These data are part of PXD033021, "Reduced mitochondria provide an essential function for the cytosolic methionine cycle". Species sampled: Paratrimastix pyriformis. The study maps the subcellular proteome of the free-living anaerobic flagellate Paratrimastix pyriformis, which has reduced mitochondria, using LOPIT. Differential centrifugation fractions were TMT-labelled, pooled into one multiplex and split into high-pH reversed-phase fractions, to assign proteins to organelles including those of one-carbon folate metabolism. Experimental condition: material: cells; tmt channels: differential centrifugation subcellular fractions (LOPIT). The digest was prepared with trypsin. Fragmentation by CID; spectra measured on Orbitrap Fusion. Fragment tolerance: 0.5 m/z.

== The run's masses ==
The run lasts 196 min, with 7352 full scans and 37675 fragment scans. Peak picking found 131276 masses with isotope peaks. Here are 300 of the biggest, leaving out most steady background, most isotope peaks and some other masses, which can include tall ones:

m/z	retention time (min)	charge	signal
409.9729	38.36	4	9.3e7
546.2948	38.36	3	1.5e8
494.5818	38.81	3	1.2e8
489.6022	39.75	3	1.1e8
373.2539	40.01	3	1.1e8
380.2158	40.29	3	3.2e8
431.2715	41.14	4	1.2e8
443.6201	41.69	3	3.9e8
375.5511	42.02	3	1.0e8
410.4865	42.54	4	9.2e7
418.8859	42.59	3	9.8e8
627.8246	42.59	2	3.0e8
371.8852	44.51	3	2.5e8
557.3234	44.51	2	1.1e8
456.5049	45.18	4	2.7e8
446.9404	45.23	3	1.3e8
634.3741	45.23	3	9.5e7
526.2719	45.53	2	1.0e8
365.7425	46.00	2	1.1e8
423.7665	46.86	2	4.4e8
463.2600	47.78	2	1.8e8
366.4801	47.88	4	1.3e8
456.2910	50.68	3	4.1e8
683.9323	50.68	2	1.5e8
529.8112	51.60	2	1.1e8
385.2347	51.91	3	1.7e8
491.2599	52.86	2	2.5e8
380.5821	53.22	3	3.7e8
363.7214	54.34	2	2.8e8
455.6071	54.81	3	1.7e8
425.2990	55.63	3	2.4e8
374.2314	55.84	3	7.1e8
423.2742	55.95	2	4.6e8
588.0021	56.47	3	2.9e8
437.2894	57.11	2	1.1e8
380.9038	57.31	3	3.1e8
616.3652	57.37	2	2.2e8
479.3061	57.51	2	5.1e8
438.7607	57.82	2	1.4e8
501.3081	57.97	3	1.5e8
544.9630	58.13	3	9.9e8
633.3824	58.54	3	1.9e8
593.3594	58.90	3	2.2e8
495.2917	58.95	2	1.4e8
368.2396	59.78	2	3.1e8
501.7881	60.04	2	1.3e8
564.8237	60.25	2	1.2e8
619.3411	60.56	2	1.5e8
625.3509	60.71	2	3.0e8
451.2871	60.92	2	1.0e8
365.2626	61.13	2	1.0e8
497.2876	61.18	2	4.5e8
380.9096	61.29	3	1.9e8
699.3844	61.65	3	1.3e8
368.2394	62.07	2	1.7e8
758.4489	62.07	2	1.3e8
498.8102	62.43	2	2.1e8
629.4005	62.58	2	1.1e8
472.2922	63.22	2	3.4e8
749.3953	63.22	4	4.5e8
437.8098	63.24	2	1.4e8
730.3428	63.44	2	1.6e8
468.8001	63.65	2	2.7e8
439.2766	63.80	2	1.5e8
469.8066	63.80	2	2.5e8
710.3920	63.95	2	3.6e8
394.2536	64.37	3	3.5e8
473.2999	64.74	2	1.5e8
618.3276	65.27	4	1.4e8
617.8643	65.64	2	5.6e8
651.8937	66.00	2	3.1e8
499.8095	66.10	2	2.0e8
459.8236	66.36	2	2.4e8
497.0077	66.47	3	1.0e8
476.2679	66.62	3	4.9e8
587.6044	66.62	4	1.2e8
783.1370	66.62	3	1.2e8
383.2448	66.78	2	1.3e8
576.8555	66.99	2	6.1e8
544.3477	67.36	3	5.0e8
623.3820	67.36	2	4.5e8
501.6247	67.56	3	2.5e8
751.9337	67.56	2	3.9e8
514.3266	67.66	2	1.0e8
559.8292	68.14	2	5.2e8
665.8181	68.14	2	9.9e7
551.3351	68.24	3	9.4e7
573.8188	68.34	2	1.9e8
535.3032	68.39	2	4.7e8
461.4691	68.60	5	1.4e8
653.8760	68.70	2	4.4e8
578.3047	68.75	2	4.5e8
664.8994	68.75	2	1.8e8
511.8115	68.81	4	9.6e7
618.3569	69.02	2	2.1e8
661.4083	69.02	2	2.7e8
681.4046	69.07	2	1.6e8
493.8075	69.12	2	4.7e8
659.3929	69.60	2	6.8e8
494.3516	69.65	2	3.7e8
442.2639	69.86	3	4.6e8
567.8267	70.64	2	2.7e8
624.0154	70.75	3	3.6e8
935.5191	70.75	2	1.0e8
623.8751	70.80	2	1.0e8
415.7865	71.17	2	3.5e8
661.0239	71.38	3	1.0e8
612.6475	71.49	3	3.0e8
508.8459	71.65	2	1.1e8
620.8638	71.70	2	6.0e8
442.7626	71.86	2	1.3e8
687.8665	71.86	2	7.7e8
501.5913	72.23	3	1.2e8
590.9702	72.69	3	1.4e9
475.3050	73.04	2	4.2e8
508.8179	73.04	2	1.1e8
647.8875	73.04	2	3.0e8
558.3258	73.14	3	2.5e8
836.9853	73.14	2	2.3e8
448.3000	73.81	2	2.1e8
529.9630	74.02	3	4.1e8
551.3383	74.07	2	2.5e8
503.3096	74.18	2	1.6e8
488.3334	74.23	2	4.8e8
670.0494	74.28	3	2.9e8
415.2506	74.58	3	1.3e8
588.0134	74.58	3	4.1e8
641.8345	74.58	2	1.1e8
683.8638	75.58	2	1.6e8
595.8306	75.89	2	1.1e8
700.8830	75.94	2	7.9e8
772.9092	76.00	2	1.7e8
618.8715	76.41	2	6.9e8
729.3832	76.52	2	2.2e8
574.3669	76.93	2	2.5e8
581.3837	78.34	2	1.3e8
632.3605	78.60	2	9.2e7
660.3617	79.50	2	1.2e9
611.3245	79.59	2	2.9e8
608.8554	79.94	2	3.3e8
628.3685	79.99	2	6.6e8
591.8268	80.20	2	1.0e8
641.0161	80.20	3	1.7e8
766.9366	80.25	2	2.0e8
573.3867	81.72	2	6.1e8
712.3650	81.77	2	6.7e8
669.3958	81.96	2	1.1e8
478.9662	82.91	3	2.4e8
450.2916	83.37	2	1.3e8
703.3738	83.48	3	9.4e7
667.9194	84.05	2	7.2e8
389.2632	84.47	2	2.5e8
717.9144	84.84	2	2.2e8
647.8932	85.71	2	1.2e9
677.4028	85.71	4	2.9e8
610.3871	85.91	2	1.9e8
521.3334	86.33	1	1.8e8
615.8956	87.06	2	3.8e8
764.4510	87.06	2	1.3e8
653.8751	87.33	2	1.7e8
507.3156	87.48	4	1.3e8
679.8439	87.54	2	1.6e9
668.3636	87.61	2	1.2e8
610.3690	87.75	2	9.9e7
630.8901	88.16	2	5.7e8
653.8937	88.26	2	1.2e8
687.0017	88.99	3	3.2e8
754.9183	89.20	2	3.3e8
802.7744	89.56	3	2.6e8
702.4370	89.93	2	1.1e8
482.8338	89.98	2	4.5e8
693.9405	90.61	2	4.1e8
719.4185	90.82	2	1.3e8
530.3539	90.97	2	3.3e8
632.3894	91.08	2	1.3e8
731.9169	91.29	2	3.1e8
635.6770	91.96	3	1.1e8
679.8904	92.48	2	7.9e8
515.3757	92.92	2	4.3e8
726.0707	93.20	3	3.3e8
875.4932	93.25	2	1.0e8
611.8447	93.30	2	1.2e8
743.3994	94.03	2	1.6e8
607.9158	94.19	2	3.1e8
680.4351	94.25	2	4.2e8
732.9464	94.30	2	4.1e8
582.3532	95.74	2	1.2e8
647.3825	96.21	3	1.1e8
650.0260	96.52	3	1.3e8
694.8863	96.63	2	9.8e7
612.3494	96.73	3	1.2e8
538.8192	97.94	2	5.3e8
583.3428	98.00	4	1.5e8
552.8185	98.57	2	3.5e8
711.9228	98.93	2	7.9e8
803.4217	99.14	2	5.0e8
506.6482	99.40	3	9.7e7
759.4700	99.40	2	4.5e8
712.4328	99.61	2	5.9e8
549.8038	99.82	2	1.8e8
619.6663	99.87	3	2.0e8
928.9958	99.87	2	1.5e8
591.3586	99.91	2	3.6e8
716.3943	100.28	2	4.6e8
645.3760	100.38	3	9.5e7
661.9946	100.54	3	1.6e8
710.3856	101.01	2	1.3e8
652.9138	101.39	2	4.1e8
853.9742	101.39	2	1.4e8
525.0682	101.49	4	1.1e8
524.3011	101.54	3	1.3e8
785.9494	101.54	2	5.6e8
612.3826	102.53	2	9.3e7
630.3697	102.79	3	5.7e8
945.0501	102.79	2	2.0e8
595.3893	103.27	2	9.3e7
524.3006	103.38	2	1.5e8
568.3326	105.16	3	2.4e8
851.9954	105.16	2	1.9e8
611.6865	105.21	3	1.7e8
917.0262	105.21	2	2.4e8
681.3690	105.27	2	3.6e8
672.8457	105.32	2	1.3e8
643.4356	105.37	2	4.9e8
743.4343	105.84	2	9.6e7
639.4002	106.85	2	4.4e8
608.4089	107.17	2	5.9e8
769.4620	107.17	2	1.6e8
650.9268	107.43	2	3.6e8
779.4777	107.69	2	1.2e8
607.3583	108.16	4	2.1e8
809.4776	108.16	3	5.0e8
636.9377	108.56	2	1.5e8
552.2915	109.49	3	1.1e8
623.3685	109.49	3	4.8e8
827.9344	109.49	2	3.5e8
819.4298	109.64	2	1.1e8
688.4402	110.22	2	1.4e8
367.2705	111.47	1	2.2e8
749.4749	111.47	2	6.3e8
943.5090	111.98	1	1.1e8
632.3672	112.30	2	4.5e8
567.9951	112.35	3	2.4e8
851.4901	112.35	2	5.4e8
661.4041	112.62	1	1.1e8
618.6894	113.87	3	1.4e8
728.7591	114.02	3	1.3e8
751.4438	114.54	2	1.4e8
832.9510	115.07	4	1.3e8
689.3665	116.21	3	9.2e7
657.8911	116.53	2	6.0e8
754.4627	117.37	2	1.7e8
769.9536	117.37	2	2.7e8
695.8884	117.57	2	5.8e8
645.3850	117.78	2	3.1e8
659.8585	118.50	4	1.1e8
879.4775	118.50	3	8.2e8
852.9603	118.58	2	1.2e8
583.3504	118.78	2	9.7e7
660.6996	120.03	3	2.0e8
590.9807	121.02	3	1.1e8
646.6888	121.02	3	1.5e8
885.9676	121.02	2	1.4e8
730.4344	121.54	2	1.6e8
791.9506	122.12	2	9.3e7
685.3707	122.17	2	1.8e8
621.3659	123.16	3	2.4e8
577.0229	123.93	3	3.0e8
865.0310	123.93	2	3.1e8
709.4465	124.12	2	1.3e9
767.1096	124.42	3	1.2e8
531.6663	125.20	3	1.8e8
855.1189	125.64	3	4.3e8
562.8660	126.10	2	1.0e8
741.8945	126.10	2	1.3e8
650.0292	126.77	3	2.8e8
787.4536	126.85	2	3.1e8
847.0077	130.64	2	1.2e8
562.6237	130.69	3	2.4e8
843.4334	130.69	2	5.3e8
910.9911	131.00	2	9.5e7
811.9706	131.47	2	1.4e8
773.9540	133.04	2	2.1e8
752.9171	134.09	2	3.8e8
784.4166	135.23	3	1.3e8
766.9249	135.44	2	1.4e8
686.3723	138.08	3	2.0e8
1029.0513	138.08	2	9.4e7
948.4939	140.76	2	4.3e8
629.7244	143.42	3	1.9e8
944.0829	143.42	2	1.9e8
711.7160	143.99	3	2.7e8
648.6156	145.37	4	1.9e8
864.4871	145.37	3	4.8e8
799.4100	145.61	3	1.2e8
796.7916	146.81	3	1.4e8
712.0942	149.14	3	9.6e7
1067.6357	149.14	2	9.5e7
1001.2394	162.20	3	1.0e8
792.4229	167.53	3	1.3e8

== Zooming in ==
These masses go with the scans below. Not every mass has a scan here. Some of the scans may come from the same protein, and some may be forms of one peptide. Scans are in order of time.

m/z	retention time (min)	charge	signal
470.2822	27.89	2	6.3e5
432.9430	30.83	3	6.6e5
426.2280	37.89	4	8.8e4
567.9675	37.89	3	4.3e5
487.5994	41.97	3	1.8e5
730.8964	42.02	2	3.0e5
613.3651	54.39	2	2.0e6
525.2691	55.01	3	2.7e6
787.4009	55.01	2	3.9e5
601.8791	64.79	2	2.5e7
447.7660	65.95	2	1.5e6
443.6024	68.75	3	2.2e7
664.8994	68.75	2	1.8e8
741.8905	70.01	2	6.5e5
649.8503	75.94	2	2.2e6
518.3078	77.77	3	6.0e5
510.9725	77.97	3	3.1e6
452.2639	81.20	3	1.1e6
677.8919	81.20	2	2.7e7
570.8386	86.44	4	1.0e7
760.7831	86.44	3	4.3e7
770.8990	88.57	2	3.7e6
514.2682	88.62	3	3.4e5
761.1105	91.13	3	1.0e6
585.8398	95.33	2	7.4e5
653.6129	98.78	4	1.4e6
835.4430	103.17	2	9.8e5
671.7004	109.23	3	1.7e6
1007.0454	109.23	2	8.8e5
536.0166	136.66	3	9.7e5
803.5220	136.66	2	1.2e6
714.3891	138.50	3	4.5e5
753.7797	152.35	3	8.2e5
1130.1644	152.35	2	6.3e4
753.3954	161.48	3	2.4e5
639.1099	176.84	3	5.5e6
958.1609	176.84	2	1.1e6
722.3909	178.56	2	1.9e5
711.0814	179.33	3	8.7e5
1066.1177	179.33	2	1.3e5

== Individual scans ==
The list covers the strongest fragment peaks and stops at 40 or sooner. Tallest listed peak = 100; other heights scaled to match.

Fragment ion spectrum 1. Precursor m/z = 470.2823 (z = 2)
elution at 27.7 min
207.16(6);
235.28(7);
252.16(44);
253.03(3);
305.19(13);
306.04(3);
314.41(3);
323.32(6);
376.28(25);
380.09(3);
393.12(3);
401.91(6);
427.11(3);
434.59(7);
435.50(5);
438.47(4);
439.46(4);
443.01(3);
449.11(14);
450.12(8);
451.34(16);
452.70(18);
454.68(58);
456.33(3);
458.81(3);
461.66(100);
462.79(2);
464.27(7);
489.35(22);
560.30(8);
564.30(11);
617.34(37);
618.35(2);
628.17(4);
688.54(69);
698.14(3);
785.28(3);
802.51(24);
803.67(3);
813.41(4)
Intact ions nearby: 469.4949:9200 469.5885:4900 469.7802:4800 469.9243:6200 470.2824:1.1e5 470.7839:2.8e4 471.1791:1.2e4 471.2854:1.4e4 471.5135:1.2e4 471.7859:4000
Peak identities:
376.28 y1 +K(+229.16)
489.35 y2 +L
560.30 y3 +A
617.34 y4 +G
688.54 y5 +A
802.51 y6 +N
401.91 y6^2+
252.16 b2 +HN
323.32 b3 +A
380.09 b4 +G
451.34 b5 +A
564.30 b6 +L
235.28 b2-NH3
305.19 b3-H2O
461.66 precursor-H2O^2+
618.35 y4 M+1
803.67 y6 M+1
Proposed sequence: HNAGALK(+229.16) (confident)
Source protein: Multisubstrate pseudouridine synthase 7 (PAPYR_1242, A0ABQ8USG0)

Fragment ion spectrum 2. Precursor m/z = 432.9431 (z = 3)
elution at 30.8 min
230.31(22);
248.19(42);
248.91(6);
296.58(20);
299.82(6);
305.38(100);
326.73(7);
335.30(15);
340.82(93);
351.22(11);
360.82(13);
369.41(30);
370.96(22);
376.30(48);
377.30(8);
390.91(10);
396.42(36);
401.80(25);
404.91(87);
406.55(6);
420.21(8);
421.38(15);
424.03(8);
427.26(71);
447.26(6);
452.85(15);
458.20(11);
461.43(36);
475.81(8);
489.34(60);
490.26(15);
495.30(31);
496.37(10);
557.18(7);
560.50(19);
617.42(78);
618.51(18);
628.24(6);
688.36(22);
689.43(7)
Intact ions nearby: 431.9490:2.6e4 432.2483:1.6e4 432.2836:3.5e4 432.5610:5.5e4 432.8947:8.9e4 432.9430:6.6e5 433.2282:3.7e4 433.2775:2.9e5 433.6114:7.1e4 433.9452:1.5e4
Against scan 1, this peptide measures about 357.26 Da heavier. Recurring here: that scan's y1, y2, y3, y4, y5 and y6^2+.
Peak identities:
376.30 y1 +K(+229.16)
489.34 y2 +L
560.50 y3 +A
617.42 y4 +G
688.36 y5 +A
401.80 y6^2+ +N
495.30 b2 +(+229.16)-KH
248.19 b2^2+
305.38 b3^2+ +N
340.82 b4^2+ +A
369.41 b5^2+ +G
404.91 b6^2+ +A
461.43 b7^2+ +L
427.26 precursor-H2O^3+
377.30 y1 M+1
490.26 y2 M+1
496.37 b2 M+1
618.51 y4 M+1
689.43 y5 M+1
Proposed sequence: (+229.16)-KHNAGALK(+229.16) (likely) or K(+229.16)HNAGALK(+229.16) (unlikely)
These differ only in where the modification sits.
Source protein: Multisubstrate pseudouridine synthase 7 (PAPYR_1242, A0ABQ8USG0)

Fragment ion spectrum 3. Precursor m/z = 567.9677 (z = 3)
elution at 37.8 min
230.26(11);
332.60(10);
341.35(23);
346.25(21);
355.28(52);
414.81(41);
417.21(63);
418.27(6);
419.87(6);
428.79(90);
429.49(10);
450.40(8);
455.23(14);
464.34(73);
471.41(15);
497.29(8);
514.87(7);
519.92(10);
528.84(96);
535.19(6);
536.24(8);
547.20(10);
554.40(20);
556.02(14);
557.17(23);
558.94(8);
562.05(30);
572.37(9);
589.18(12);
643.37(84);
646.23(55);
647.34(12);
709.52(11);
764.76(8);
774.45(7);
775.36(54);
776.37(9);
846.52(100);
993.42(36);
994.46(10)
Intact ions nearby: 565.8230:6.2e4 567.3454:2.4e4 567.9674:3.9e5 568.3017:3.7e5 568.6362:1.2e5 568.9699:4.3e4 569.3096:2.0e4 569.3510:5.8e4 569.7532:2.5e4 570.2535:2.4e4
Peak identities:
346.25 y3 +GNR
417.21 y4 +A
589.18 y6 +GD
646.23 y7 +G
775.36 y8 +E
846.52 y9 +A
993.42 y10 +F
497.29 y10^2+
471.41 b2 +(+229.16)-KL
572.37 b3 +T
709.52 b4 +H
355.28 b4^2+
428.79 b5^2+ +F
464.34 b6^2+ +A
528.84 b7^2+ +E
643.37 b10^2+ +GGD
764.76 b13^2+ +AGN
414.81 y9-H2O^2+
554.40 b3-H2O
419.87 b5-H2O^2+
519.92 b7-H2O^2+
562.05 precursor-H2O^3+
418.27 y4 M+1
647.34 y7 M+1
776.37 y8 M+1
994.46 y10 M+1
Proposed sequence: (+229.16)-KLTHFAEGGDAGNR (probable) or K(+229.16)LTHFAEGGDAGNR (unlikely)
These differ only in where the modification sits.
Source protein: Multisubstrate pseudouridine synthase 7 (PAPYR_1242, A0ABQ8USG0)

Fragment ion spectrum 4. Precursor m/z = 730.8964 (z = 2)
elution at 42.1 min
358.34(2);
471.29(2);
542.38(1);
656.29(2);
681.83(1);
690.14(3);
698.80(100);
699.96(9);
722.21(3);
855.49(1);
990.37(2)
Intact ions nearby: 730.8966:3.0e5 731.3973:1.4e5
Peak identities:
358.34 b1 +(+229.16)-Q
471.29 b2 +L
542.38 b3 +A
Proposed sequence: (+229.16)-QLAM(+15.99)QQAAAQR (probable)
Source protein: Nucleolar protein 11 C-terminal domain-containing protein (PAPYR_7972, A0ABQ8UBL1)

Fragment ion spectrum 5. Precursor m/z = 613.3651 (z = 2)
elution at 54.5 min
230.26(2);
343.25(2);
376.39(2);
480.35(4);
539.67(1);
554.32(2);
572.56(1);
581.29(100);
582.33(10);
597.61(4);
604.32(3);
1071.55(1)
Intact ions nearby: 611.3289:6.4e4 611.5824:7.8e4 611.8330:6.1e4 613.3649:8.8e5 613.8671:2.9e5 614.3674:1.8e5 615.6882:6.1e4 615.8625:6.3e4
Peak identities:
376.39 y1 +K(+229.16)
604.32 precursor-H2O^2+
Proposed sequence: (+229.16)-ATSTM(+15.99)LK(+229.16) (possible)
Source protein: Multisubstrate pseudouridine synthase 7 (PAPYR_1242, A0ABQ8USG0), if the peptide is right

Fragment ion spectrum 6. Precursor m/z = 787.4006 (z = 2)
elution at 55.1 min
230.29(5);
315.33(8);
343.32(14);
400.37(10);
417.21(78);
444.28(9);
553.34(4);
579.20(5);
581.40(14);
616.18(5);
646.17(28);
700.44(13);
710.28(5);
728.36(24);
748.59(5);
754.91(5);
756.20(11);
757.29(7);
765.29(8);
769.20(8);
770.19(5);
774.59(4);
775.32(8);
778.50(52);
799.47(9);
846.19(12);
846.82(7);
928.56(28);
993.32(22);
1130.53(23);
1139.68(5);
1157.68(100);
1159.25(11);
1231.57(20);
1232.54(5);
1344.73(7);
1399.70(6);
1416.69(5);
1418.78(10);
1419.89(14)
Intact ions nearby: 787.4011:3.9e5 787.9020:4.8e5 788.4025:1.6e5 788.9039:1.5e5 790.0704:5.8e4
Against scan 3, this peptide measures about 128.09 Da lighter. Shared peaks include that scan's y4, y7, y8, y9 and y10. Moved by the same mass, divided by the ion's charge: that scan's b2 to 343.32 (b1 here), b3 to 444.28 (b2 here), b4 to 581.40 (b3 here), b10^2+ to 579.20 (b9^2+ here).
Peak identities:
417.21 y4
646.17 y7 +GGD
775.32 y8 +E
846.19 y9 +A
993.32 y10 +F
1130.53 y11 +H
1231.57 y12 +T
616.18 y12^2+
343.32 b1 +(+229.16)-L
444.28 b2 +T
581.40 b3 +H
728.36 b4 +F
799.47 b5 +A
928.56 b6 +E
1157.68 b9 +GGD
579.20 b9^2+
1399.70 b12 +AGN
710.28 b4-H2O
1139.68 b9-H2O
315.33 a1
553.34 a3
700.44 a4
778.50 precursor-H2O^2+
1232.54 y12 M+1
Proposed sequence: (+229.16)-LTHFAEGGDAGNR (confident)
Source protein: Multisubstrate pseudouridine synthase 7 (PAPYR_1242, A0ABQ8USG0)

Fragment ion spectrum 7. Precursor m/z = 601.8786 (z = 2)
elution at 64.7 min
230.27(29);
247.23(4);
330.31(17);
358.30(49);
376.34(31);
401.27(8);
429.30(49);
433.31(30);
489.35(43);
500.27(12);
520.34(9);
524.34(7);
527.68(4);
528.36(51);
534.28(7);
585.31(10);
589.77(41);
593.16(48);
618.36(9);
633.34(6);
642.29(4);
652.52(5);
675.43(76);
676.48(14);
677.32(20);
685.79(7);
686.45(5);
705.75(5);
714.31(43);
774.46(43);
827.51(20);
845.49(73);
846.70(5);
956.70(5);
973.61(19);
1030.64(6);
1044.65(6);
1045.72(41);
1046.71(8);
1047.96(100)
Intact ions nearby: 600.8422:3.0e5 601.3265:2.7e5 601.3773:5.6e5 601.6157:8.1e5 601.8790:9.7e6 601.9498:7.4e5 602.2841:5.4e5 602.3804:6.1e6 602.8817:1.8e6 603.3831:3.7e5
Peak identities:
376.34 y1 +K(+229.16)
489.35 y2 +I
675.43 y4 +EG
774.46 y5 +V
845.49 y6 +A
429.30 b2 +(+229.16)-QA
528.36 b3 +V
714.31 b5 +EG
827.51 b6 +I
330.31 a1
401.27 a2
500.27 a3
686.45 a5
358.30 b1 or y1-H2O
593.16 precursor-H2O^2+
676.48 y4 M+1
Proposed sequence: (+229.16)-QAVEGIK(+229.16) (likely) or (+229.16)-QAVGEIK(+229.16) (unlikely)
The peaks leave doubt about the order of one residue pair.
Source protein: Uncharacterized protein (PAPYR_5926, A0ABQ8UJH3), if the peptide is right

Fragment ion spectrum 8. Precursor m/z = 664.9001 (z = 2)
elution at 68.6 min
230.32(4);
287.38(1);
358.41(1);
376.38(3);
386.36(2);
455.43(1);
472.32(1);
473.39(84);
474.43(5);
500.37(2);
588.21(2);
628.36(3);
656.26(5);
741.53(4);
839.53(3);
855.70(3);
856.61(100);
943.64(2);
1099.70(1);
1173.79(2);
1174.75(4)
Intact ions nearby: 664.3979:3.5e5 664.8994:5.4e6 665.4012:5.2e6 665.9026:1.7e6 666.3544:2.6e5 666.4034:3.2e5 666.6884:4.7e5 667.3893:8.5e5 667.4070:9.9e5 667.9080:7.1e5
Peak identities:
376.38 y1 +K(+229.16)
473.39 y2 +P
943.64 y6
386.36 b2 +(+229.16)-GV
500.37 b3 +N
628.36 b4 +Q
741.53 b5 +L
856.61 b6 +D
455.43 y2-H2O
839.53 b6-NH3
474.43 y2 M+1
Proposed sequence: (+229.16)-GVNQLDPK(+229.16) (confident)
Source protein: Multisubstrate pseudouridine synthase 7 (PAPYR_1242, A0ABQ8USG0)

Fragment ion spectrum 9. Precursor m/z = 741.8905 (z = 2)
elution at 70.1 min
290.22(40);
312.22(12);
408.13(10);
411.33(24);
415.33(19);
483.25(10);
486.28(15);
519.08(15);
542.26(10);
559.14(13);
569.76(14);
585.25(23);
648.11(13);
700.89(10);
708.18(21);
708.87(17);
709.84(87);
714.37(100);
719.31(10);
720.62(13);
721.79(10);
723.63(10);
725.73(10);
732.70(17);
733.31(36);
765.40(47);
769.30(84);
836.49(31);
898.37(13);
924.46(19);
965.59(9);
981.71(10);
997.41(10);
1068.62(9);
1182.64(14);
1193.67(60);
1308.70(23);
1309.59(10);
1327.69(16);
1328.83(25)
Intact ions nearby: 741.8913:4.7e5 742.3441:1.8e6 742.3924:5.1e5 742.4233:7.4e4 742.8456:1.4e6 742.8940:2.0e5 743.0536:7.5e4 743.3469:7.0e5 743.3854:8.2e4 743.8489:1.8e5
Peak identities:
290.22 y2 +DR
559.14 y5 +GPD
769.30 y7 +PL
898.37 y8 +E
997.41 y9 +V
1068.62 y10 +A
1182.64 y11 +N
415.33 b2 +(+229.16)-AN
486.28 b3 +A
585.25 b4 +V
714.37 b5 +E
924.46 b7 +PL
981.71 b8 +G
1193.67 b10 +PD
1308.70 b11 +D
542.26 y5-NH3
733.31 precursor-H2O^2+
1309.59 b11 M+1
Proposed sequence: (+229.16)-ANAVEPLGPDDR (confident)
Source protein: ATP-dependent RNA helicase DOB1 (PAPYR_3085, A0ABQ8UNS2)

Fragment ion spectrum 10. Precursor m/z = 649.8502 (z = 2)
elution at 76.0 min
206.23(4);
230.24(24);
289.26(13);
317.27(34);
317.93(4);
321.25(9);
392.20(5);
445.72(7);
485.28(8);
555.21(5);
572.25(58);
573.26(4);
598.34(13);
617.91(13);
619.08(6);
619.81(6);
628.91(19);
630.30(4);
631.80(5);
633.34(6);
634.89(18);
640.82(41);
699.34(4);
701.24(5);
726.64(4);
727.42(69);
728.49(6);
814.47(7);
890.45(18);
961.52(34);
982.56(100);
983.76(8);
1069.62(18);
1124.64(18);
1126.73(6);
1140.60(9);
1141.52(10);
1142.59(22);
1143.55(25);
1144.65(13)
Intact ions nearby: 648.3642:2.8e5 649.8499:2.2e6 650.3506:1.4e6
Peak identities:
572.25 y4
701.24 y5 +E
814.47 y6 +L
982.56 y8 +PA
317.27 b1 +(+229.16)-S
485.28 b3 +PA
598.34 b4 +L
727.42 b5 +E
890.45 b6 +Y
961.52 b7 +A
1124.64 b8 +Y
321.25 y2-NH3
392.20 y3-NH3
555.21 y4-NH3
289.26 a1
699.34 a5
640.82 precursor-H2O^2+
573.26 y4 M+1
728.49 b5 M+1
983.76 y8 M+1
Proposed sequence: (+229.16)-SPALEYAYR (confident)
Source protein: Neopullulanase 2 (PAPYR_9306, A0ABQ8UE99)

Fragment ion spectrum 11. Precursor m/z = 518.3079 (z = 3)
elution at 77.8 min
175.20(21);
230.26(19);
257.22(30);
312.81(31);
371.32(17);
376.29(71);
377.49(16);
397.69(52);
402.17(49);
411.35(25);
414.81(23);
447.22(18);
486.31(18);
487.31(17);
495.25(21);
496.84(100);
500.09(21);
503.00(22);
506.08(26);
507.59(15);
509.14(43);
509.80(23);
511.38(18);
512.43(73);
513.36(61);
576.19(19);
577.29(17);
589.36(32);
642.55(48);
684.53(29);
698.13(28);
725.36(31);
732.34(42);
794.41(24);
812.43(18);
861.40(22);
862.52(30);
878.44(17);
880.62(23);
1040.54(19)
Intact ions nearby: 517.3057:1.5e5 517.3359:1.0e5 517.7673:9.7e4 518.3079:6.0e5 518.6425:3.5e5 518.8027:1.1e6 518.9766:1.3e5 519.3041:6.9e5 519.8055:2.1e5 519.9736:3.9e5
Peak identities:
376.29 y1 +K(+229.16)
257.22 y2^2+ +H
642.55 y3 +E
371.32 y4^2+ +V
414.81 y5^2+ +S
576.19 y8^2+ +LPI
402.17 b2 +(+229.16)-GD
725.36 b5 +LPI
812.43 b6 +S
1040.54 b8 +VE
589.36 b9^2+ +H
495.25 y2-H2O
794.41 b6-H2O
397.69 b6-H2O^2+
447.22 b7-H2O^2+
512.43 precursor-H2O^3+
377.49 y1 M+1
Proposed sequence: (+229.16)-GDLPISVEHK(+229.16) (confident)
Source protein: Parkin coregulated protein (PAPYR_5638, A0ABQ8UMG7)

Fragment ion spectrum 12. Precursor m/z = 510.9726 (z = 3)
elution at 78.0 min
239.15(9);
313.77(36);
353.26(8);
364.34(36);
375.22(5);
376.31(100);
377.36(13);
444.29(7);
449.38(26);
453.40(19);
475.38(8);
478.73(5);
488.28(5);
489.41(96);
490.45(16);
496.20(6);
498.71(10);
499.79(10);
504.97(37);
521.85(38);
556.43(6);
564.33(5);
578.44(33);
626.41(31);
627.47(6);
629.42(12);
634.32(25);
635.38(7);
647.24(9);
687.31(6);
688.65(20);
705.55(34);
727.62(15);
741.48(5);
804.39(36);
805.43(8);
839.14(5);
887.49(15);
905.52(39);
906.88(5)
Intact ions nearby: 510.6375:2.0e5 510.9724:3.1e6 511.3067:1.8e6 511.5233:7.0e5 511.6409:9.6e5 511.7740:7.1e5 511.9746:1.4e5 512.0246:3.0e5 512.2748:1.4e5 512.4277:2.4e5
Peak identities:
376.31 y1 +K(+229.16)
489.41 y2 +I
626.41 y3 +H
313.77 y3^2+
727.62 y4 +T
364.34 y4^2+
449.38 y6^2+ +AV
634.32 b3 +(+229.16)-FQE
705.55 b4 +A
353.26 b4^2+
804.39 b5 +V
905.52 b6 +T
453.40 b6^2+
521.85 b7^2+ +H
488.28 b2-NH3
687.31 b4-H2O
887.49 b6-H2O
444.29 b6-H2O^2+
490.45 y2 M+1
627.47 y3 M+1
635.38 b3 M+1
805.43 b5 M+1
Proposed sequence: (+229.16)-FQEAVTHIK(+229.16) (confident)
Source protein: ATP-dependent RNA helicase DOB1 (PAPYR_3085, A0ABQ8UNS2)

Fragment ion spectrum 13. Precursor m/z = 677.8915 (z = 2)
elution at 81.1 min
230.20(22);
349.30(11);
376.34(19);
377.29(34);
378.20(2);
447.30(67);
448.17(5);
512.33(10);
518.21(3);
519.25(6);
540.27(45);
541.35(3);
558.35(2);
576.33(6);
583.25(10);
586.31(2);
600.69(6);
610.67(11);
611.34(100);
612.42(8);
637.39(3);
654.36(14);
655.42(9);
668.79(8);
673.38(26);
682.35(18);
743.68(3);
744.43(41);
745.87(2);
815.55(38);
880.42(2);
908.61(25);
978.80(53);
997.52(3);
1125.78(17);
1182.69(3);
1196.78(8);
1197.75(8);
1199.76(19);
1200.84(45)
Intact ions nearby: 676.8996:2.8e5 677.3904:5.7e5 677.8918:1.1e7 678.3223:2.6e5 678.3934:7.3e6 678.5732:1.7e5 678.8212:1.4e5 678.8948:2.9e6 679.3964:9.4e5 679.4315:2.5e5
Peak identities:
376.34 y1 +K(+229.16)
447.30 y2 +A
576.33 y3 +E
673.38 y4 +P
744.43 y5 +A
815.55 y6 +A
377.29 b1 +(+229.16)-F
540.27 b2 +Y
611.34 b3 +A
682.35 b4 +A
908.61 b6 +PE
558.35 y3-H2O
349.30 a1
512.33 a2
583.25 a3
654.36 a4
880.42 a6
668.79 precursor-H2O^2+
378.20 b1 M+1
448.17 y2 M+1
541.35 b2 M+1
612.42 b3 M+1
Proposed sequence: (+229.16)-FYAAPEAK(+229.16) (confident)
Source protein: Multisubstrate pseudouridine synthase 7 (PAPYR_1242, A0ABQ8USG0)

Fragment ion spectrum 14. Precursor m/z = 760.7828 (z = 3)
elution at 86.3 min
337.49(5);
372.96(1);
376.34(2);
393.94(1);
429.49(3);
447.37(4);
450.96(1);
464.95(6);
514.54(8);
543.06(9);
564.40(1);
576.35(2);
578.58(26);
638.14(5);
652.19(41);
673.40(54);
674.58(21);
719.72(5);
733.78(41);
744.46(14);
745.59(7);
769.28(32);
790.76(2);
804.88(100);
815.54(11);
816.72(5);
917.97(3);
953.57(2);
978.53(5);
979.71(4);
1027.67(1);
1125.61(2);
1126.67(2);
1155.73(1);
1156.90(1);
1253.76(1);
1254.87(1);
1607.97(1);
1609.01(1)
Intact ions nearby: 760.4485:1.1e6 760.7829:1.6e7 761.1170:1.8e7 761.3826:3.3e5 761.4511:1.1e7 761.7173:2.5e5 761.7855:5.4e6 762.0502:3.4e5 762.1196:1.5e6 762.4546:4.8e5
Against scan 13, the neutral mass is about 925.56 Da heavier. Recurring here: scan 13's y2, y3, y4, y5 and y6. Shifted by that mass: that scan's b4 to 1607.97 (b12 here).
Peak identities:
447.37 y2 +AK(+229.16)
576.35 y3 +E
673.40 y4 +P
337.49 y4^2+
744.46 y5 +A
815.54 y6 +A
978.53 y7 +Y
1125.61 y8 +F
1253.76 y10 +GA
429.49 b4^2+
464.95 b5^2+ +A
1027.67 b6 +V
514.54 b6^2+
543.06 b7^2+ +G
1155.73 b8 +A
578.58 b8^2+
652.19 b9^2+ +F
733.78 b10^2+ +Y
769.28 b11^2+ +A
1607.97 b12 +A
804.88 b12^2+
917.97 b14^2+ +PE
674.58 y4 M+1
745.59 y5 M+1
816.72 y6 M+1
1156.90 b8 M+1
1254.87 y10 M+1
Proposed sequence: (+229.16)-K(+229.16)QAAAVGAFYAAPEAK(+229.16) (confident)
Source protein: Multisubstrate pseudouridine synthase 7 (PAPYR_1242, A0ABQ8USG0)

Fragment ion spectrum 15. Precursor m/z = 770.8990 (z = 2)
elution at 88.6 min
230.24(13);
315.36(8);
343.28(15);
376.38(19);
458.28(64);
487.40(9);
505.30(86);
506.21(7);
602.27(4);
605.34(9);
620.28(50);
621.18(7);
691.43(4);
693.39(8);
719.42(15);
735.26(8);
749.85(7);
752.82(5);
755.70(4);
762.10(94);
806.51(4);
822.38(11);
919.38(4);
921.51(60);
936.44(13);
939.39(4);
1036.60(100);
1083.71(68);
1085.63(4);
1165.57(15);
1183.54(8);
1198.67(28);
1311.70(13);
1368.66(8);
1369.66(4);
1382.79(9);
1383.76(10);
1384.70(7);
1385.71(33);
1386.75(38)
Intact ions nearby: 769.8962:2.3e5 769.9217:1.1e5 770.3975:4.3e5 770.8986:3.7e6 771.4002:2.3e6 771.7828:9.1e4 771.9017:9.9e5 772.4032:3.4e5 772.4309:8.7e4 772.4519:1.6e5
Peak identities:
376.38 y1 +K(+229.16)
505.30 y2 +E
620.28 y3 +D
735.26 y4 +D
822.38 y5 +S
936.44 y6 +N
1083.71 y7 +F
1198.67 y8 +D
343.28 b1 +(+229.16)-L
458.28 b2 +D
605.34 b3 +F
719.42 b4 +N
806.51 b5 +S
921.51 b6 +D
1036.60 b7 +D
1165.57 b8 +E
487.40 y2-H2O
602.27 y3-H2O
919.38 y6-NH3
315.36 a1
691.43 a4
762.10 precursor-H2O^2+
506.21 y2 M+1
621.18 y3 M+1
Proposed sequence: (+229.16)-LDFNSDDEK(+229.16) (confident)
Source protein: ATP-dependent RNA helicase DOB1 (PAPYR_3085, A0ABQ8UNS2)

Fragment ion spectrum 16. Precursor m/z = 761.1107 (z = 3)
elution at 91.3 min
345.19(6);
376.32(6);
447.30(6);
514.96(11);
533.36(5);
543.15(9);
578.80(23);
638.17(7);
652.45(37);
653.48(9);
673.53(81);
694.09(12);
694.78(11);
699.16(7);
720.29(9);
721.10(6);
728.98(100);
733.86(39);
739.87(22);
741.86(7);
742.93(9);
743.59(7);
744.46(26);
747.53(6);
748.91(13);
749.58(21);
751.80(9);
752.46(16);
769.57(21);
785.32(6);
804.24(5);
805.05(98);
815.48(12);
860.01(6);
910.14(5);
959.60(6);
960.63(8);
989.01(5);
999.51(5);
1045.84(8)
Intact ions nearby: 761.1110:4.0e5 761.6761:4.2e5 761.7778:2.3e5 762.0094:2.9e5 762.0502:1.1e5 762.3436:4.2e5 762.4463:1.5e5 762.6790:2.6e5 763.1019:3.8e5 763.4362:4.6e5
Against scan 14, this peptide measures about 0.98 Da heavier. Shared peaks include that scan's b8^2+, b9^2+, b10^2+, b12^2+, y2, y4, y5 and y6.
Peak identities:
376.32 y1 +K(+229.16)
447.30 y2 +A
673.53 y4 +PE
744.46 y5 +A
815.48 y6 +A
514.96 b6^2+
578.80 b8^2+ +GA
652.45 b9^2+ +F
733.86 b10^2+ +Y
805.05 b12^2+ +AA
960.63 y7-H2O
769.57 b11^2+ or b3-H2O
Proposed sequence: (+229.16)-K(+229.16)Q(+0.98)AAAVGAFYAAPEAK(+229.16) (probable)
Source protein: Multisubstrate pseudouridine synthase 7 (PAPYR_1242, A0ABQ8USG0)

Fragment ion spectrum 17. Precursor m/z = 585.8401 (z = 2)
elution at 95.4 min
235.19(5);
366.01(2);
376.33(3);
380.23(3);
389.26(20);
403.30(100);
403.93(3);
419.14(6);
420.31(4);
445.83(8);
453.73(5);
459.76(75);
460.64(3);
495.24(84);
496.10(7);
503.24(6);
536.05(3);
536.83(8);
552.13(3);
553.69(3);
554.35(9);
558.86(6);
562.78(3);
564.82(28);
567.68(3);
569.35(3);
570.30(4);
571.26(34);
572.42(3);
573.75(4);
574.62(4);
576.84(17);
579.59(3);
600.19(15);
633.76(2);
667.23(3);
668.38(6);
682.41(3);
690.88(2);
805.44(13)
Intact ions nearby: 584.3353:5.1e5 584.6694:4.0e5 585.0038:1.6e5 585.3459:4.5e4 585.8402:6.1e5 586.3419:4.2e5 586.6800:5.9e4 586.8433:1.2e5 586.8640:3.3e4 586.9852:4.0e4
Peak identities:
503.24 y4
600.19 y5 +P
571.26 b3 +(+229.16)-LVE
668.38 b4 +P
805.44 b5 +H
403.30 b5^2+
459.76 b6^2+ +I
495.24 b7^2+ +A
554.35 b3-NH3
576.84 precursor-H2O^2+
572.42 b3 M+1
Proposed sequence: (+229.16)-LVEPHIAY (confident)
Source protein: Multisubstrate pseudouridine synthase 7 (PAPYR_1242, A0ABQ8USG0)

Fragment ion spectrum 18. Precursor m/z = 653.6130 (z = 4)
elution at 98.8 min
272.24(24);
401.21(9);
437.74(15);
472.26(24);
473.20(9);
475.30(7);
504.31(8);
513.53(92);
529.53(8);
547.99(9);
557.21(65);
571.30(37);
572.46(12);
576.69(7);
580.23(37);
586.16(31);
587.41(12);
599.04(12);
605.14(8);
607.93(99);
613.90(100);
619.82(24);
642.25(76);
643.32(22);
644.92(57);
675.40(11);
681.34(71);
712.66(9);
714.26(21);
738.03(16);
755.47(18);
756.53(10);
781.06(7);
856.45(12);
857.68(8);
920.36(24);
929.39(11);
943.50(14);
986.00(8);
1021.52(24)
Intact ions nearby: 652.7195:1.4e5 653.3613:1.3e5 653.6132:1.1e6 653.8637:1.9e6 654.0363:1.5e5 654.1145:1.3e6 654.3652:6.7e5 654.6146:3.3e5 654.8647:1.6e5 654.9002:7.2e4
Peak identities: none
Proposed sequence: unknown

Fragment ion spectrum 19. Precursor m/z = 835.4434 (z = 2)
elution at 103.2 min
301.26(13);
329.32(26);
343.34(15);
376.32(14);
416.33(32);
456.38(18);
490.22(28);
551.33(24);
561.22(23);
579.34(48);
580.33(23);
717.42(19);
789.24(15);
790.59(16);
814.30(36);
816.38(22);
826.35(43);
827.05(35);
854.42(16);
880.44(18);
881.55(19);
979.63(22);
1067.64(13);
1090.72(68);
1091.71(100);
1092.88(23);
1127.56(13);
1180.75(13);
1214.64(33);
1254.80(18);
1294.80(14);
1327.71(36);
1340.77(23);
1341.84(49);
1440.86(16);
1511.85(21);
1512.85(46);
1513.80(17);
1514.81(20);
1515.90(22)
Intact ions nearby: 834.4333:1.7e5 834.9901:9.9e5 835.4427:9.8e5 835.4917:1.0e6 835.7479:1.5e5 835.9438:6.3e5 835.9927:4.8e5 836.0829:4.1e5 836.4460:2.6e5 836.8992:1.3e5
Peak identities:
854.42 y7
1127.56 y10 +SGE
1214.64 y11 +S
1327.71 y12 +L
343.34 b1 +(+229.16)-L
456.38 b2 +L
979.63 b7
301.26 y3-H2O
826.35 precursor-H2O^2+
Proposed sequence: (+229.16)-LLSSGEYIQMSGR (confident)
Source protein: ATP-dependent RNA helicase DOB1 (PAPYR_3085, A0ABQ8UNS2)

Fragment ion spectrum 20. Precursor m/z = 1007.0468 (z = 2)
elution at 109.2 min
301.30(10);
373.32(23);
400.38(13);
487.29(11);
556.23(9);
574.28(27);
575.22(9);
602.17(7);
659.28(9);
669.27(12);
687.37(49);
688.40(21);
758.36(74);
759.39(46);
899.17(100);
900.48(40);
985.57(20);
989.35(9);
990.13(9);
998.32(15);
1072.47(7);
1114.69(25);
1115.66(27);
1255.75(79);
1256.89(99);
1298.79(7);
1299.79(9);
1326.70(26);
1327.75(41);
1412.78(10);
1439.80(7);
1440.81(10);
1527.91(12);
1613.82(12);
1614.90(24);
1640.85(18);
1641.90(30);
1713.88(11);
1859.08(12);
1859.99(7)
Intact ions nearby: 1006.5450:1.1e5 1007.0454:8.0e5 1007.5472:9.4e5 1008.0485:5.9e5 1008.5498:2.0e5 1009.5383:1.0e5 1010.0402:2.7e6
Peak identities:
373.32 y3 +TPR
602.17 y6 +GGD
899.17 y9 +ALL
1255.75 y13
1326.70 y14 +A
1439.80 y15 +L
1613.82 y17 +SS
301.30 b1 +(+229.16)-A
400.38 b2 +V
487.29 b3 +S
574.28 b4 +S
687.37 b5 +L
758.36 b6 +A
1114.69 b10
1298.79 b12 +AL
1640.85 b16
556.23 b4-H2O
669.27 b5-H2O
659.28 a5
1440.81 a14
1713.88 a17
998.32 precursor-H2O^2+
575.22 b4 M+1
688.40 b5 M+1
759.39 b6 M+1
Proposed sequence: (+229.16)-AVSSLAPSGDALLGGDTPR (confident)
Source protein: ATP-dependent RNA helicase DOB1 (PAPYR_3085, A0ABQ8UNS2)

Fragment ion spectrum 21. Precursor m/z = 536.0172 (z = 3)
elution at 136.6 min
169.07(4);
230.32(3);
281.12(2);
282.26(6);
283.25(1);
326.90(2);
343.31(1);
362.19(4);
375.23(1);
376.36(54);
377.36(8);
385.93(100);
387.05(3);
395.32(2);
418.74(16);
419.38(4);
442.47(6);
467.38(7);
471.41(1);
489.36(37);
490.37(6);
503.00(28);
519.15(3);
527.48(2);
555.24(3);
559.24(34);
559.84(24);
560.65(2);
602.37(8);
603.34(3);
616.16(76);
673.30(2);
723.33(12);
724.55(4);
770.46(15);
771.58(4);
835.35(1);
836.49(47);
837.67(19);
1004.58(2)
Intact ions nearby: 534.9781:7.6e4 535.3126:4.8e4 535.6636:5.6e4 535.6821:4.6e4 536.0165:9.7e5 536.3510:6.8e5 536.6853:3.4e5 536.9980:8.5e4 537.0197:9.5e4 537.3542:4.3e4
Peak identities:
376.36 y1 +K(+229.16)
489.36 y2 +L
602.37 y3 +L
673.30 y4 +A
770.46 y5 +P
385.93 y5^2+
442.47 y6^2+ +L
555.24 b3 +(+229.16)-IPD
723.33 b5 +PA
362.19 b5^2+
836.49 b6 +L
418.74 b6^2+
467.38 b7^2+ +P
1004.58 b8 +A
503.00 b8^2+
559.24 b9^2+ +L
616.16 b10^2+ +L
377.36 y1 M+1
490.37 y2 M+1
603.34 y3 M+1
771.58 y5 M+1
837.67 b6 M+1
Proposed sequence: (+229.16)-IPDPALPALLK(+229.16) (confident)
Source protein: ATP-dependent RNA helicase DOB1 (PAPYR_3085, A0ABQ8UNS2)

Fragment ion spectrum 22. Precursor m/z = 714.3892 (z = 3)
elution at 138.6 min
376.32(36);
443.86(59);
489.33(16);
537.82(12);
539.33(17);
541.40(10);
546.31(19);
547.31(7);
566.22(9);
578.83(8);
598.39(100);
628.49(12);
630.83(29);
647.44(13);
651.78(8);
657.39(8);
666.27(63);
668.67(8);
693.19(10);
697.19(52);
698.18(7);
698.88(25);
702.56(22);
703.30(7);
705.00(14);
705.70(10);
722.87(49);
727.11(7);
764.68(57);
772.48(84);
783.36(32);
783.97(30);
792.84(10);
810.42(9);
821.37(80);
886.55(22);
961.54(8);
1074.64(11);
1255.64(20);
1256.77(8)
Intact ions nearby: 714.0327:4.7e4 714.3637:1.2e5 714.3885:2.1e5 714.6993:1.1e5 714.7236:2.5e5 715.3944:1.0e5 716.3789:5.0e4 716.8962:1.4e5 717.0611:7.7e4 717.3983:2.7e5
Peak identities:
598.39 y4
810.42 y6 +LV
541.40 b3 +(+229.16)-LVV
628.49 b4 +S
961.54 b7 +GEM(+15.99)
1074.64 b8 +I
537.82 b8^2+
566.22 b9^2+ +G
630.83 b10^2+ +E
666.27 b11^2+ +A
722.87 b12^2+ +L
772.48 b13^2+ +V
821.37 b14^2+ +P
657.39 b11-H2O^2+ or a5
Proposed sequence: (+229.16)-LVVSGEM(+15.99)IGEALVPYYR (probable)
Source protein: Parkin coregulated protein (PAPYR_5638, A0ABQ8UMG7)

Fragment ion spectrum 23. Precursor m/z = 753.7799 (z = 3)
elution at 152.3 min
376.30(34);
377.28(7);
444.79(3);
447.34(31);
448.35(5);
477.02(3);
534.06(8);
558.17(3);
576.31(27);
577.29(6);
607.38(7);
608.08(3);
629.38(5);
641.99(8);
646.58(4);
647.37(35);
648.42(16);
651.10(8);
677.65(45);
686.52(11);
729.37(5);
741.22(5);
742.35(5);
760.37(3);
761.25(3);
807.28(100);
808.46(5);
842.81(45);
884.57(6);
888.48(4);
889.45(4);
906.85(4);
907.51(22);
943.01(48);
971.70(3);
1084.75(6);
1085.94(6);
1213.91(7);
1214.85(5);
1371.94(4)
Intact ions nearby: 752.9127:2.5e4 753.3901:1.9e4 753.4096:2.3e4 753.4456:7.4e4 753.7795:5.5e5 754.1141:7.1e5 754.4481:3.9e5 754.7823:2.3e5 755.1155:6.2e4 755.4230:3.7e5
Peak identities:
376.30 y1 +K(+229.16)
447.34 y2 +A
576.31 y3 +E
647.37 y4 +A
760.37 y5 +I
888.48 y6 +Q
444.79 y6^2+
884.57 b6
971.70 b7 +S
1084.75 b8 +I
607.38 b9^2+ +E
651.10 b10^2+ +S
1371.94 b11 +A
686.52 b11^2+
807.28 b13^2+ +QI
842.81 b14^2+ +A
907.51 b15^2+ +E
943.01 b16^2+ +A
629.38 y4-H2O
641.99 b10-H2O^2+
677.65 b11-H2O^2+
377.28 y1 M+1
448.35 y2 M+1
577.29 y3 M+1
648.42 y4 M+1
Proposed sequence: (+229.16)-LILDSLSIESAQIAEAK(+229.16) (confident)
Source protein: Multisubstrate pseudouridine synthase 7 (PAPYR_1242, A0ABQ8USG0)

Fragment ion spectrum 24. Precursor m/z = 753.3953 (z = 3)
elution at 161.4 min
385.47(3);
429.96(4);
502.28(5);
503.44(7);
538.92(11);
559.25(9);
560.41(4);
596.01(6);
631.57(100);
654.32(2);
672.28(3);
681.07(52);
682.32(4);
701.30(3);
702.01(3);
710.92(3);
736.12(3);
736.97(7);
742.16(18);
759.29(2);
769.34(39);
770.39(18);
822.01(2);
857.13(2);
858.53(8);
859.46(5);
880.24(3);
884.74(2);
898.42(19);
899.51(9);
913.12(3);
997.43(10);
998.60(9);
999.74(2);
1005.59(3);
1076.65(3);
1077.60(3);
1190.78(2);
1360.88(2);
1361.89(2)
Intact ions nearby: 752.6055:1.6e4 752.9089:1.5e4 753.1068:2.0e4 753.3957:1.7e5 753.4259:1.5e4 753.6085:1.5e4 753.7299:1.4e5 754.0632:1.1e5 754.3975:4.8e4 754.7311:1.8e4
Compared with scan 9, this peptide measures about 775.40 Da heavier. The peaks in common include that scan's y5, y7, y8 and y9. Moved by the same mass: scan 9's b2 to 1190.78 (b9 here), b4 to 1360.88 (b11 here).
Peak identities:
502.28 y4
559.25 y5 +G
672.28 y6 +L
769.34 y7 +P
898.42 y8 +E
997.43 y9 +V
701.30 y13^2+
759.29 b5
858.53 b6 +V
1005.59 b7 +F
1076.65 b8 +A
538.92 b8^2+
1190.78 b9 +N
596.01 b9^2+
631.57 b10^2+ +A
1360.88 b11 +V
681.07 b11^2+
654.32 y6-H2O
742.16 y14-NH3^2+
560.41 y5 M+1
770.39 y7 M+1
859.46 b6 M+1
899.51 y8 M+1
1361.89 b11 M+1
Proposed sequence: (+229.16)-ALVDMVFANAVEPLGPDDR (confident)
Source protein: ATP-dependent RNA helicase DOB1 (PAPYR_3085, A0ABQ8UNS2)

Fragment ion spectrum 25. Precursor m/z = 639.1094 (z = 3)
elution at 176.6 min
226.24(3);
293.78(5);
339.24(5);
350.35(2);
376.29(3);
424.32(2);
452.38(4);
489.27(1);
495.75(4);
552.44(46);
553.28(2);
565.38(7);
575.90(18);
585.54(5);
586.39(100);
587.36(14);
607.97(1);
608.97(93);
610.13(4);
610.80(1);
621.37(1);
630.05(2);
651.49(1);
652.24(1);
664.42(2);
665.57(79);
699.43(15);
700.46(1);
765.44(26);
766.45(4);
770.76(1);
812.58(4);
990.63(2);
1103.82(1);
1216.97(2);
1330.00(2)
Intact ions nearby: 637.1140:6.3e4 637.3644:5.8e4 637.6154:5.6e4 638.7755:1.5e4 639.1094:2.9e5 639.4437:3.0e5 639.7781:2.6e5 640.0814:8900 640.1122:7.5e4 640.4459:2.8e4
Peak identities:
376.29 y1 +K(+229.16)
586.39 y3 +PI
293.78 y3^2+
699.43 y4 +I
350.35 y4^2+
812.58 y5 +I
575.90 y8^2+ +PQL
765.44 b5
990.63 b7 +PQ
495.75 b7^2+
552.44 b8^2+ +L
608.97 b9^2+ +I
665.57 b10^2+ +I
587.36 y3 M+1
700.46 y4 M+1
766.45 b5 M+1
Proposed sequence: (+229.16)-ILPVIPQLIIPIK(+229.16) (confident)
Source protein: Parkin coregulated protein (PAPYR_5638, A0ABQ8UMG7)

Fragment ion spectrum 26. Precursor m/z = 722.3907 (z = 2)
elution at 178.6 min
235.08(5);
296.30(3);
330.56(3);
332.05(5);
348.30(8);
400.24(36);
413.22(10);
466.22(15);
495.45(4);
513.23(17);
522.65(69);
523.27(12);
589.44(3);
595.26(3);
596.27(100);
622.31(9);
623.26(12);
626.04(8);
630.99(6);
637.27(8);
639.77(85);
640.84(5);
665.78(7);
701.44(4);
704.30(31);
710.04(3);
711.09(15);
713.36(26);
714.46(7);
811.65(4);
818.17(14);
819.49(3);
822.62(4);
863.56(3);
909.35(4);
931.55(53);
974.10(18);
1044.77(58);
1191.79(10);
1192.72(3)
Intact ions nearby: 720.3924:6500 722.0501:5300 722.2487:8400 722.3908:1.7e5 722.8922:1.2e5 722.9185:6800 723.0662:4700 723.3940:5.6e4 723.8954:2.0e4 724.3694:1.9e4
Peak identities:
400.24 y3 +FSF
513.23 y4 +I
822.62 y7 +PVI
622.31 b3 +(+229.16)-NYD
818.17 b5 +PV
931.55 b6 +I
1044.77 b7 +I
1191.79 b8 +F
235.08 y2-H2O
495.45 y4-H2O
701.44 b4-H2O
713.36 precursor-H2O^2+
1192.72 b8 M+1
Proposed sequence: (+229.16)-NYDPVIIFSF (confident)
Source protein: ATP-dependent RNA helicase DOB1 (PAPYR_3085, A0ABQ8UNS2)

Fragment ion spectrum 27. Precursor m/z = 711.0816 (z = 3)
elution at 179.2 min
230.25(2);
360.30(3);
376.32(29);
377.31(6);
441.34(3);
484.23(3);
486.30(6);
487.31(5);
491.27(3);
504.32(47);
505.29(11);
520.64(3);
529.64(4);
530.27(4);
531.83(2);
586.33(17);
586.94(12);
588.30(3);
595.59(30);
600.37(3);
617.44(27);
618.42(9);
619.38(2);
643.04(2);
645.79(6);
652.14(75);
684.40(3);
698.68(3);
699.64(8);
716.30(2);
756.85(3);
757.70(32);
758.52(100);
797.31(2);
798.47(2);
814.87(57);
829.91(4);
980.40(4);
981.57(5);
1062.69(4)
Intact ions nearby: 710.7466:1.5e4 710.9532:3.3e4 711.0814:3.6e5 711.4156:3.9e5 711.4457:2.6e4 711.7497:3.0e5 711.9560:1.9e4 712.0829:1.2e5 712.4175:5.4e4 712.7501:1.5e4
Peak identities:
376.32 y1 +K(+229.16)
504.32 y2 +Q
617.44 y3 +L
684.40 b4
595.59 b8^2+
652.14 b9^2+ +L
757.70 b11^2+ +LV
814.87 b12^2+ +L
486.30 y2-H2O
600.37 y3-NH3
586.33 b8-H2O^2+
643.04 b9-H2O^2+
377.31 y1 M+1
505.29 y2 M+1
618.42 y3 M+1
Proposed sequence: (+229.16)-DPEIIC(+57.02)TMLLVLQK(+229.16) (confident)
Source protein: Parkin coregulated protein (PAPYR_5638, A0ABQ8UMG7)

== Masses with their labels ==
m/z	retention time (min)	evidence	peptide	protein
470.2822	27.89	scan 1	HNAGALK(+229.16)	Multisubstrate pseudouridine synthase 7 (A0ABQ8USG0)
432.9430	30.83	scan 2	(+229.16)-KHNAGALK(+229.16) (site uncertain)	Multisubstrate pseudouridine synthase 7 (A0ABQ8USG0)
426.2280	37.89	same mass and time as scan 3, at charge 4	(+229.16)-KLTHFAEGGDAGNR (site uncertain)	Multisubstrate pseudouridine synthase 7 (A0ABQ8USG0)
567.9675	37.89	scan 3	(+229.16)-KLTHFAEGGDAGNR (site uncertain)	Multisubstrate pseudouridine synthase 7 (A0ABQ8USG0)
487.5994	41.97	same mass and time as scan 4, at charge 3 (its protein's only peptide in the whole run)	(+229.16)-QLAM(+15.99)QQAAAQR	Nucleolar protein 11 C-terminal domain-containing protein (A0ABQ8UBL1) (rests on one peptide)
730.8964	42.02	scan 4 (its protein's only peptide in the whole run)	(+229.16)-QLAM(+15.99)QQAAAQR	Nucleolar protein 11 C-terminal domain-containing protein (A0ABQ8UBL1) (rests on one peptide)
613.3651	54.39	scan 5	(+229.16)-ATSTM(+15.99)LK(+229.16) (uncertain)	Multisubstrate pseudouridine synthase 7 (A0ABQ8USG0), if the peptide is right
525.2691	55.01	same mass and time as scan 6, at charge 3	(+229.16)-LTHFAEGGDAGNR	Multisubstrate pseudouridine synthase 7 (A0ABQ8USG0)
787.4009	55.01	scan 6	(+229.16)-LTHFAEGGDAGNR	Multisubstrate pseudouridine synthase 7 (A0ABQ8USG0)
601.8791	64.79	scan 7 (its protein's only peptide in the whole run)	(+229.16)-QAVEGIK(+229.16) (uncertain)	Uncharacterized protein (A0ABQ8UJH3), if the peptide is right (rests on one peptide)
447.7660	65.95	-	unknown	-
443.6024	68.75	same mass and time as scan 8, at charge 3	(+229.16)-GVNQLDPK(+229.16)	Multisubstrate pseudouridine synthase 7 (A0ABQ8USG0)
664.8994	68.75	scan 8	(+229.16)-GVNQLDPK(+229.16)	Multisubstrate pseudouridine synthase 7 (A0ABQ8USG0)
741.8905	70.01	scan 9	(+229.16)-ANAVEPLGPDDR	ATP-dependent RNA helicase DOB1 (A0ABQ8UNS2)
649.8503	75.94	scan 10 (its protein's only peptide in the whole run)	(+229.16)-SPALEYAYR	Neopullulanase 2 (A0ABQ8UE99) (rests on one peptide)
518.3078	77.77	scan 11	(+229.16)-GDLPISVEHK(+229.16)	Parkin coregulated protein (A0ABQ8UMG7)
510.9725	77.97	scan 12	(+229.16)-FQEAVTHIK(+229.16)	ATP-dependent RNA helicase DOB1 (A0ABQ8UNS2)
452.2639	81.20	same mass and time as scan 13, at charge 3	(+229.16)-FYAAPEAK(+229.16)	Multisubstrate pseudouridine synthase 7 (A0ABQ8USG0)
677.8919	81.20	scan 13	(+229.16)-FYAAPEAK(+229.16)	Multisubstrate pseudouridine synthase 7 (A0ABQ8USG0)
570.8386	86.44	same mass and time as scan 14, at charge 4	(+229.16)-K(+229.16)QAAAVGAFYAAPEAK(+229.16)	Multisubstrate pseudouridine synthase 7 (A0ABQ8USG0)
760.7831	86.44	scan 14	(+229.16)-K(+229.16)QAAAVGAFYAAPEAK(+229.16)	Multisubstrate pseudouridine synthase 7 (A0ABQ8USG0)
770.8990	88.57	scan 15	(+229.16)-LDFNSDDEK(+229.16)	ATP-dependent RNA helicase DOB1 (A0ABQ8UNS2)
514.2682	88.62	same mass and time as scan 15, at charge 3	(+229.16)-LDFNSDDEK(+229.16)	ATP-dependent RNA helicase DOB1 (A0ABQ8UNS2)
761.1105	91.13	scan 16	(+229.16)-K(+229.16)Q(+0.98)AAAVGAFYAAPEAK(+229.16)	Multisubstrate pseudouridine synthase 7 (A0ABQ8USG0)
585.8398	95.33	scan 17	(+229.16)-LVEPHIAY	Multisubstrate pseudouridine synthase 7 (A0ABQ8USG0)
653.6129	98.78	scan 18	unknown	-
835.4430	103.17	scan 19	(+229.16)-LLSSGEYIQMSGR	ATP-dependent RNA helicase DOB1 (A0ABQ8UNS2)
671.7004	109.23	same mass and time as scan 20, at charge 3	(+229.16)-AVSSLAPSGDALLGGDTPR	ATP-dependent RNA helicase DOB1 (A0ABQ8UNS2)
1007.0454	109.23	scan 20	(+229.16)-AVSSLAPSGDALLGGDTPR	ATP-dependent RNA helicase DOB1 (A0ABQ8UNS2)
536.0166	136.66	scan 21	(+229.16)-IPDPALPALLK(+229.16)	ATP-dependent RNA helicase DOB1 (A0ABQ8UNS2)
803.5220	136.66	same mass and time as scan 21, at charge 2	(+229.16)-IPDPALPALLK(+229.16)	ATP-dependent RNA helicase DOB1 (A0ABQ8UNS2)
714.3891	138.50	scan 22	(+229.16)-LVVSGEM(+15.99)IGEALVPYYR	Parkin coregulated protein (A0ABQ8UMG7)
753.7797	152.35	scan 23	(+229.16)-LILDSLSIESAQIAEAK(+229.16)	Multisubstrate pseudouridine synthase 7 (A0ABQ8USG0)
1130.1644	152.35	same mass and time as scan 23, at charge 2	(+229.16)-LILDSLSIESAQIAEAK(+229.16)	Multisubstrate pseudouridine synthase 7 (A0ABQ8USG0)
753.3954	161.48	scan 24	(+229.16)-ALVDMVFANAVEPLGPDDR	ATP-dependent RNA helicase DOB1 (A0ABQ8UNS2)
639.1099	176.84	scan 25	(+229.16)-ILPVIPQLIIPIK(+229.16)	Parkin coregulated protein (A0ABQ8UMG7)
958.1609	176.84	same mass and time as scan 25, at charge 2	(+229.16)-ILPVIPQLIIPIK(+229.16)	Parkin coregulated protein (A0ABQ8UMG7)
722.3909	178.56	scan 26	(+229.16)-NYDPVIIFSF	ATP-dependent RNA helicase DOB1 (A0ABQ8UNS2)
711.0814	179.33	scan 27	(+229.16)-DPEIIC(+57.02)TMLLVLQK(+229.16)	Parkin coregulated protein (A0ABQ8UMG7)
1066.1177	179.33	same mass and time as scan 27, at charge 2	(+229.16)-DPEIIC(+57.02)TMLLVLQK(+229.16)	Parkin coregulated protein (A0ABQ8UMG7)

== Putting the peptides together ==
- Scans 1, 2, 3, 6, 8, 13, 14, 16, 17 and 23: 9 peptides of Multisubstrate pseudouridine synthase 7 (PAPYR_1242, A0ABQ8USG0). These scans cover residues 375-391, 671-678, 710-725, 734-741, 772-779 and 860-873 of its 885 residues. Scan 5 may belong here too.
- Scans 9, 12, 15, 19, 20, 21, 24 and 26: 8 peptides of ATP-dependent RNA helicase DOB1 (PAPYR_3085, A0ABQ8UNS2). These scans cover residues 301-319, 340-349, 364-391, 508-520, 934-944 and 1187-1195 of its 1206 residues.
- Scans 11, 22, 25 and 27: 4 peptides of Parkin coregulated protein (PAPYR_5638, A0ABQ8UMG7). These scans cover residues 59-68, 122-134 and 141-171 of its 237 residues.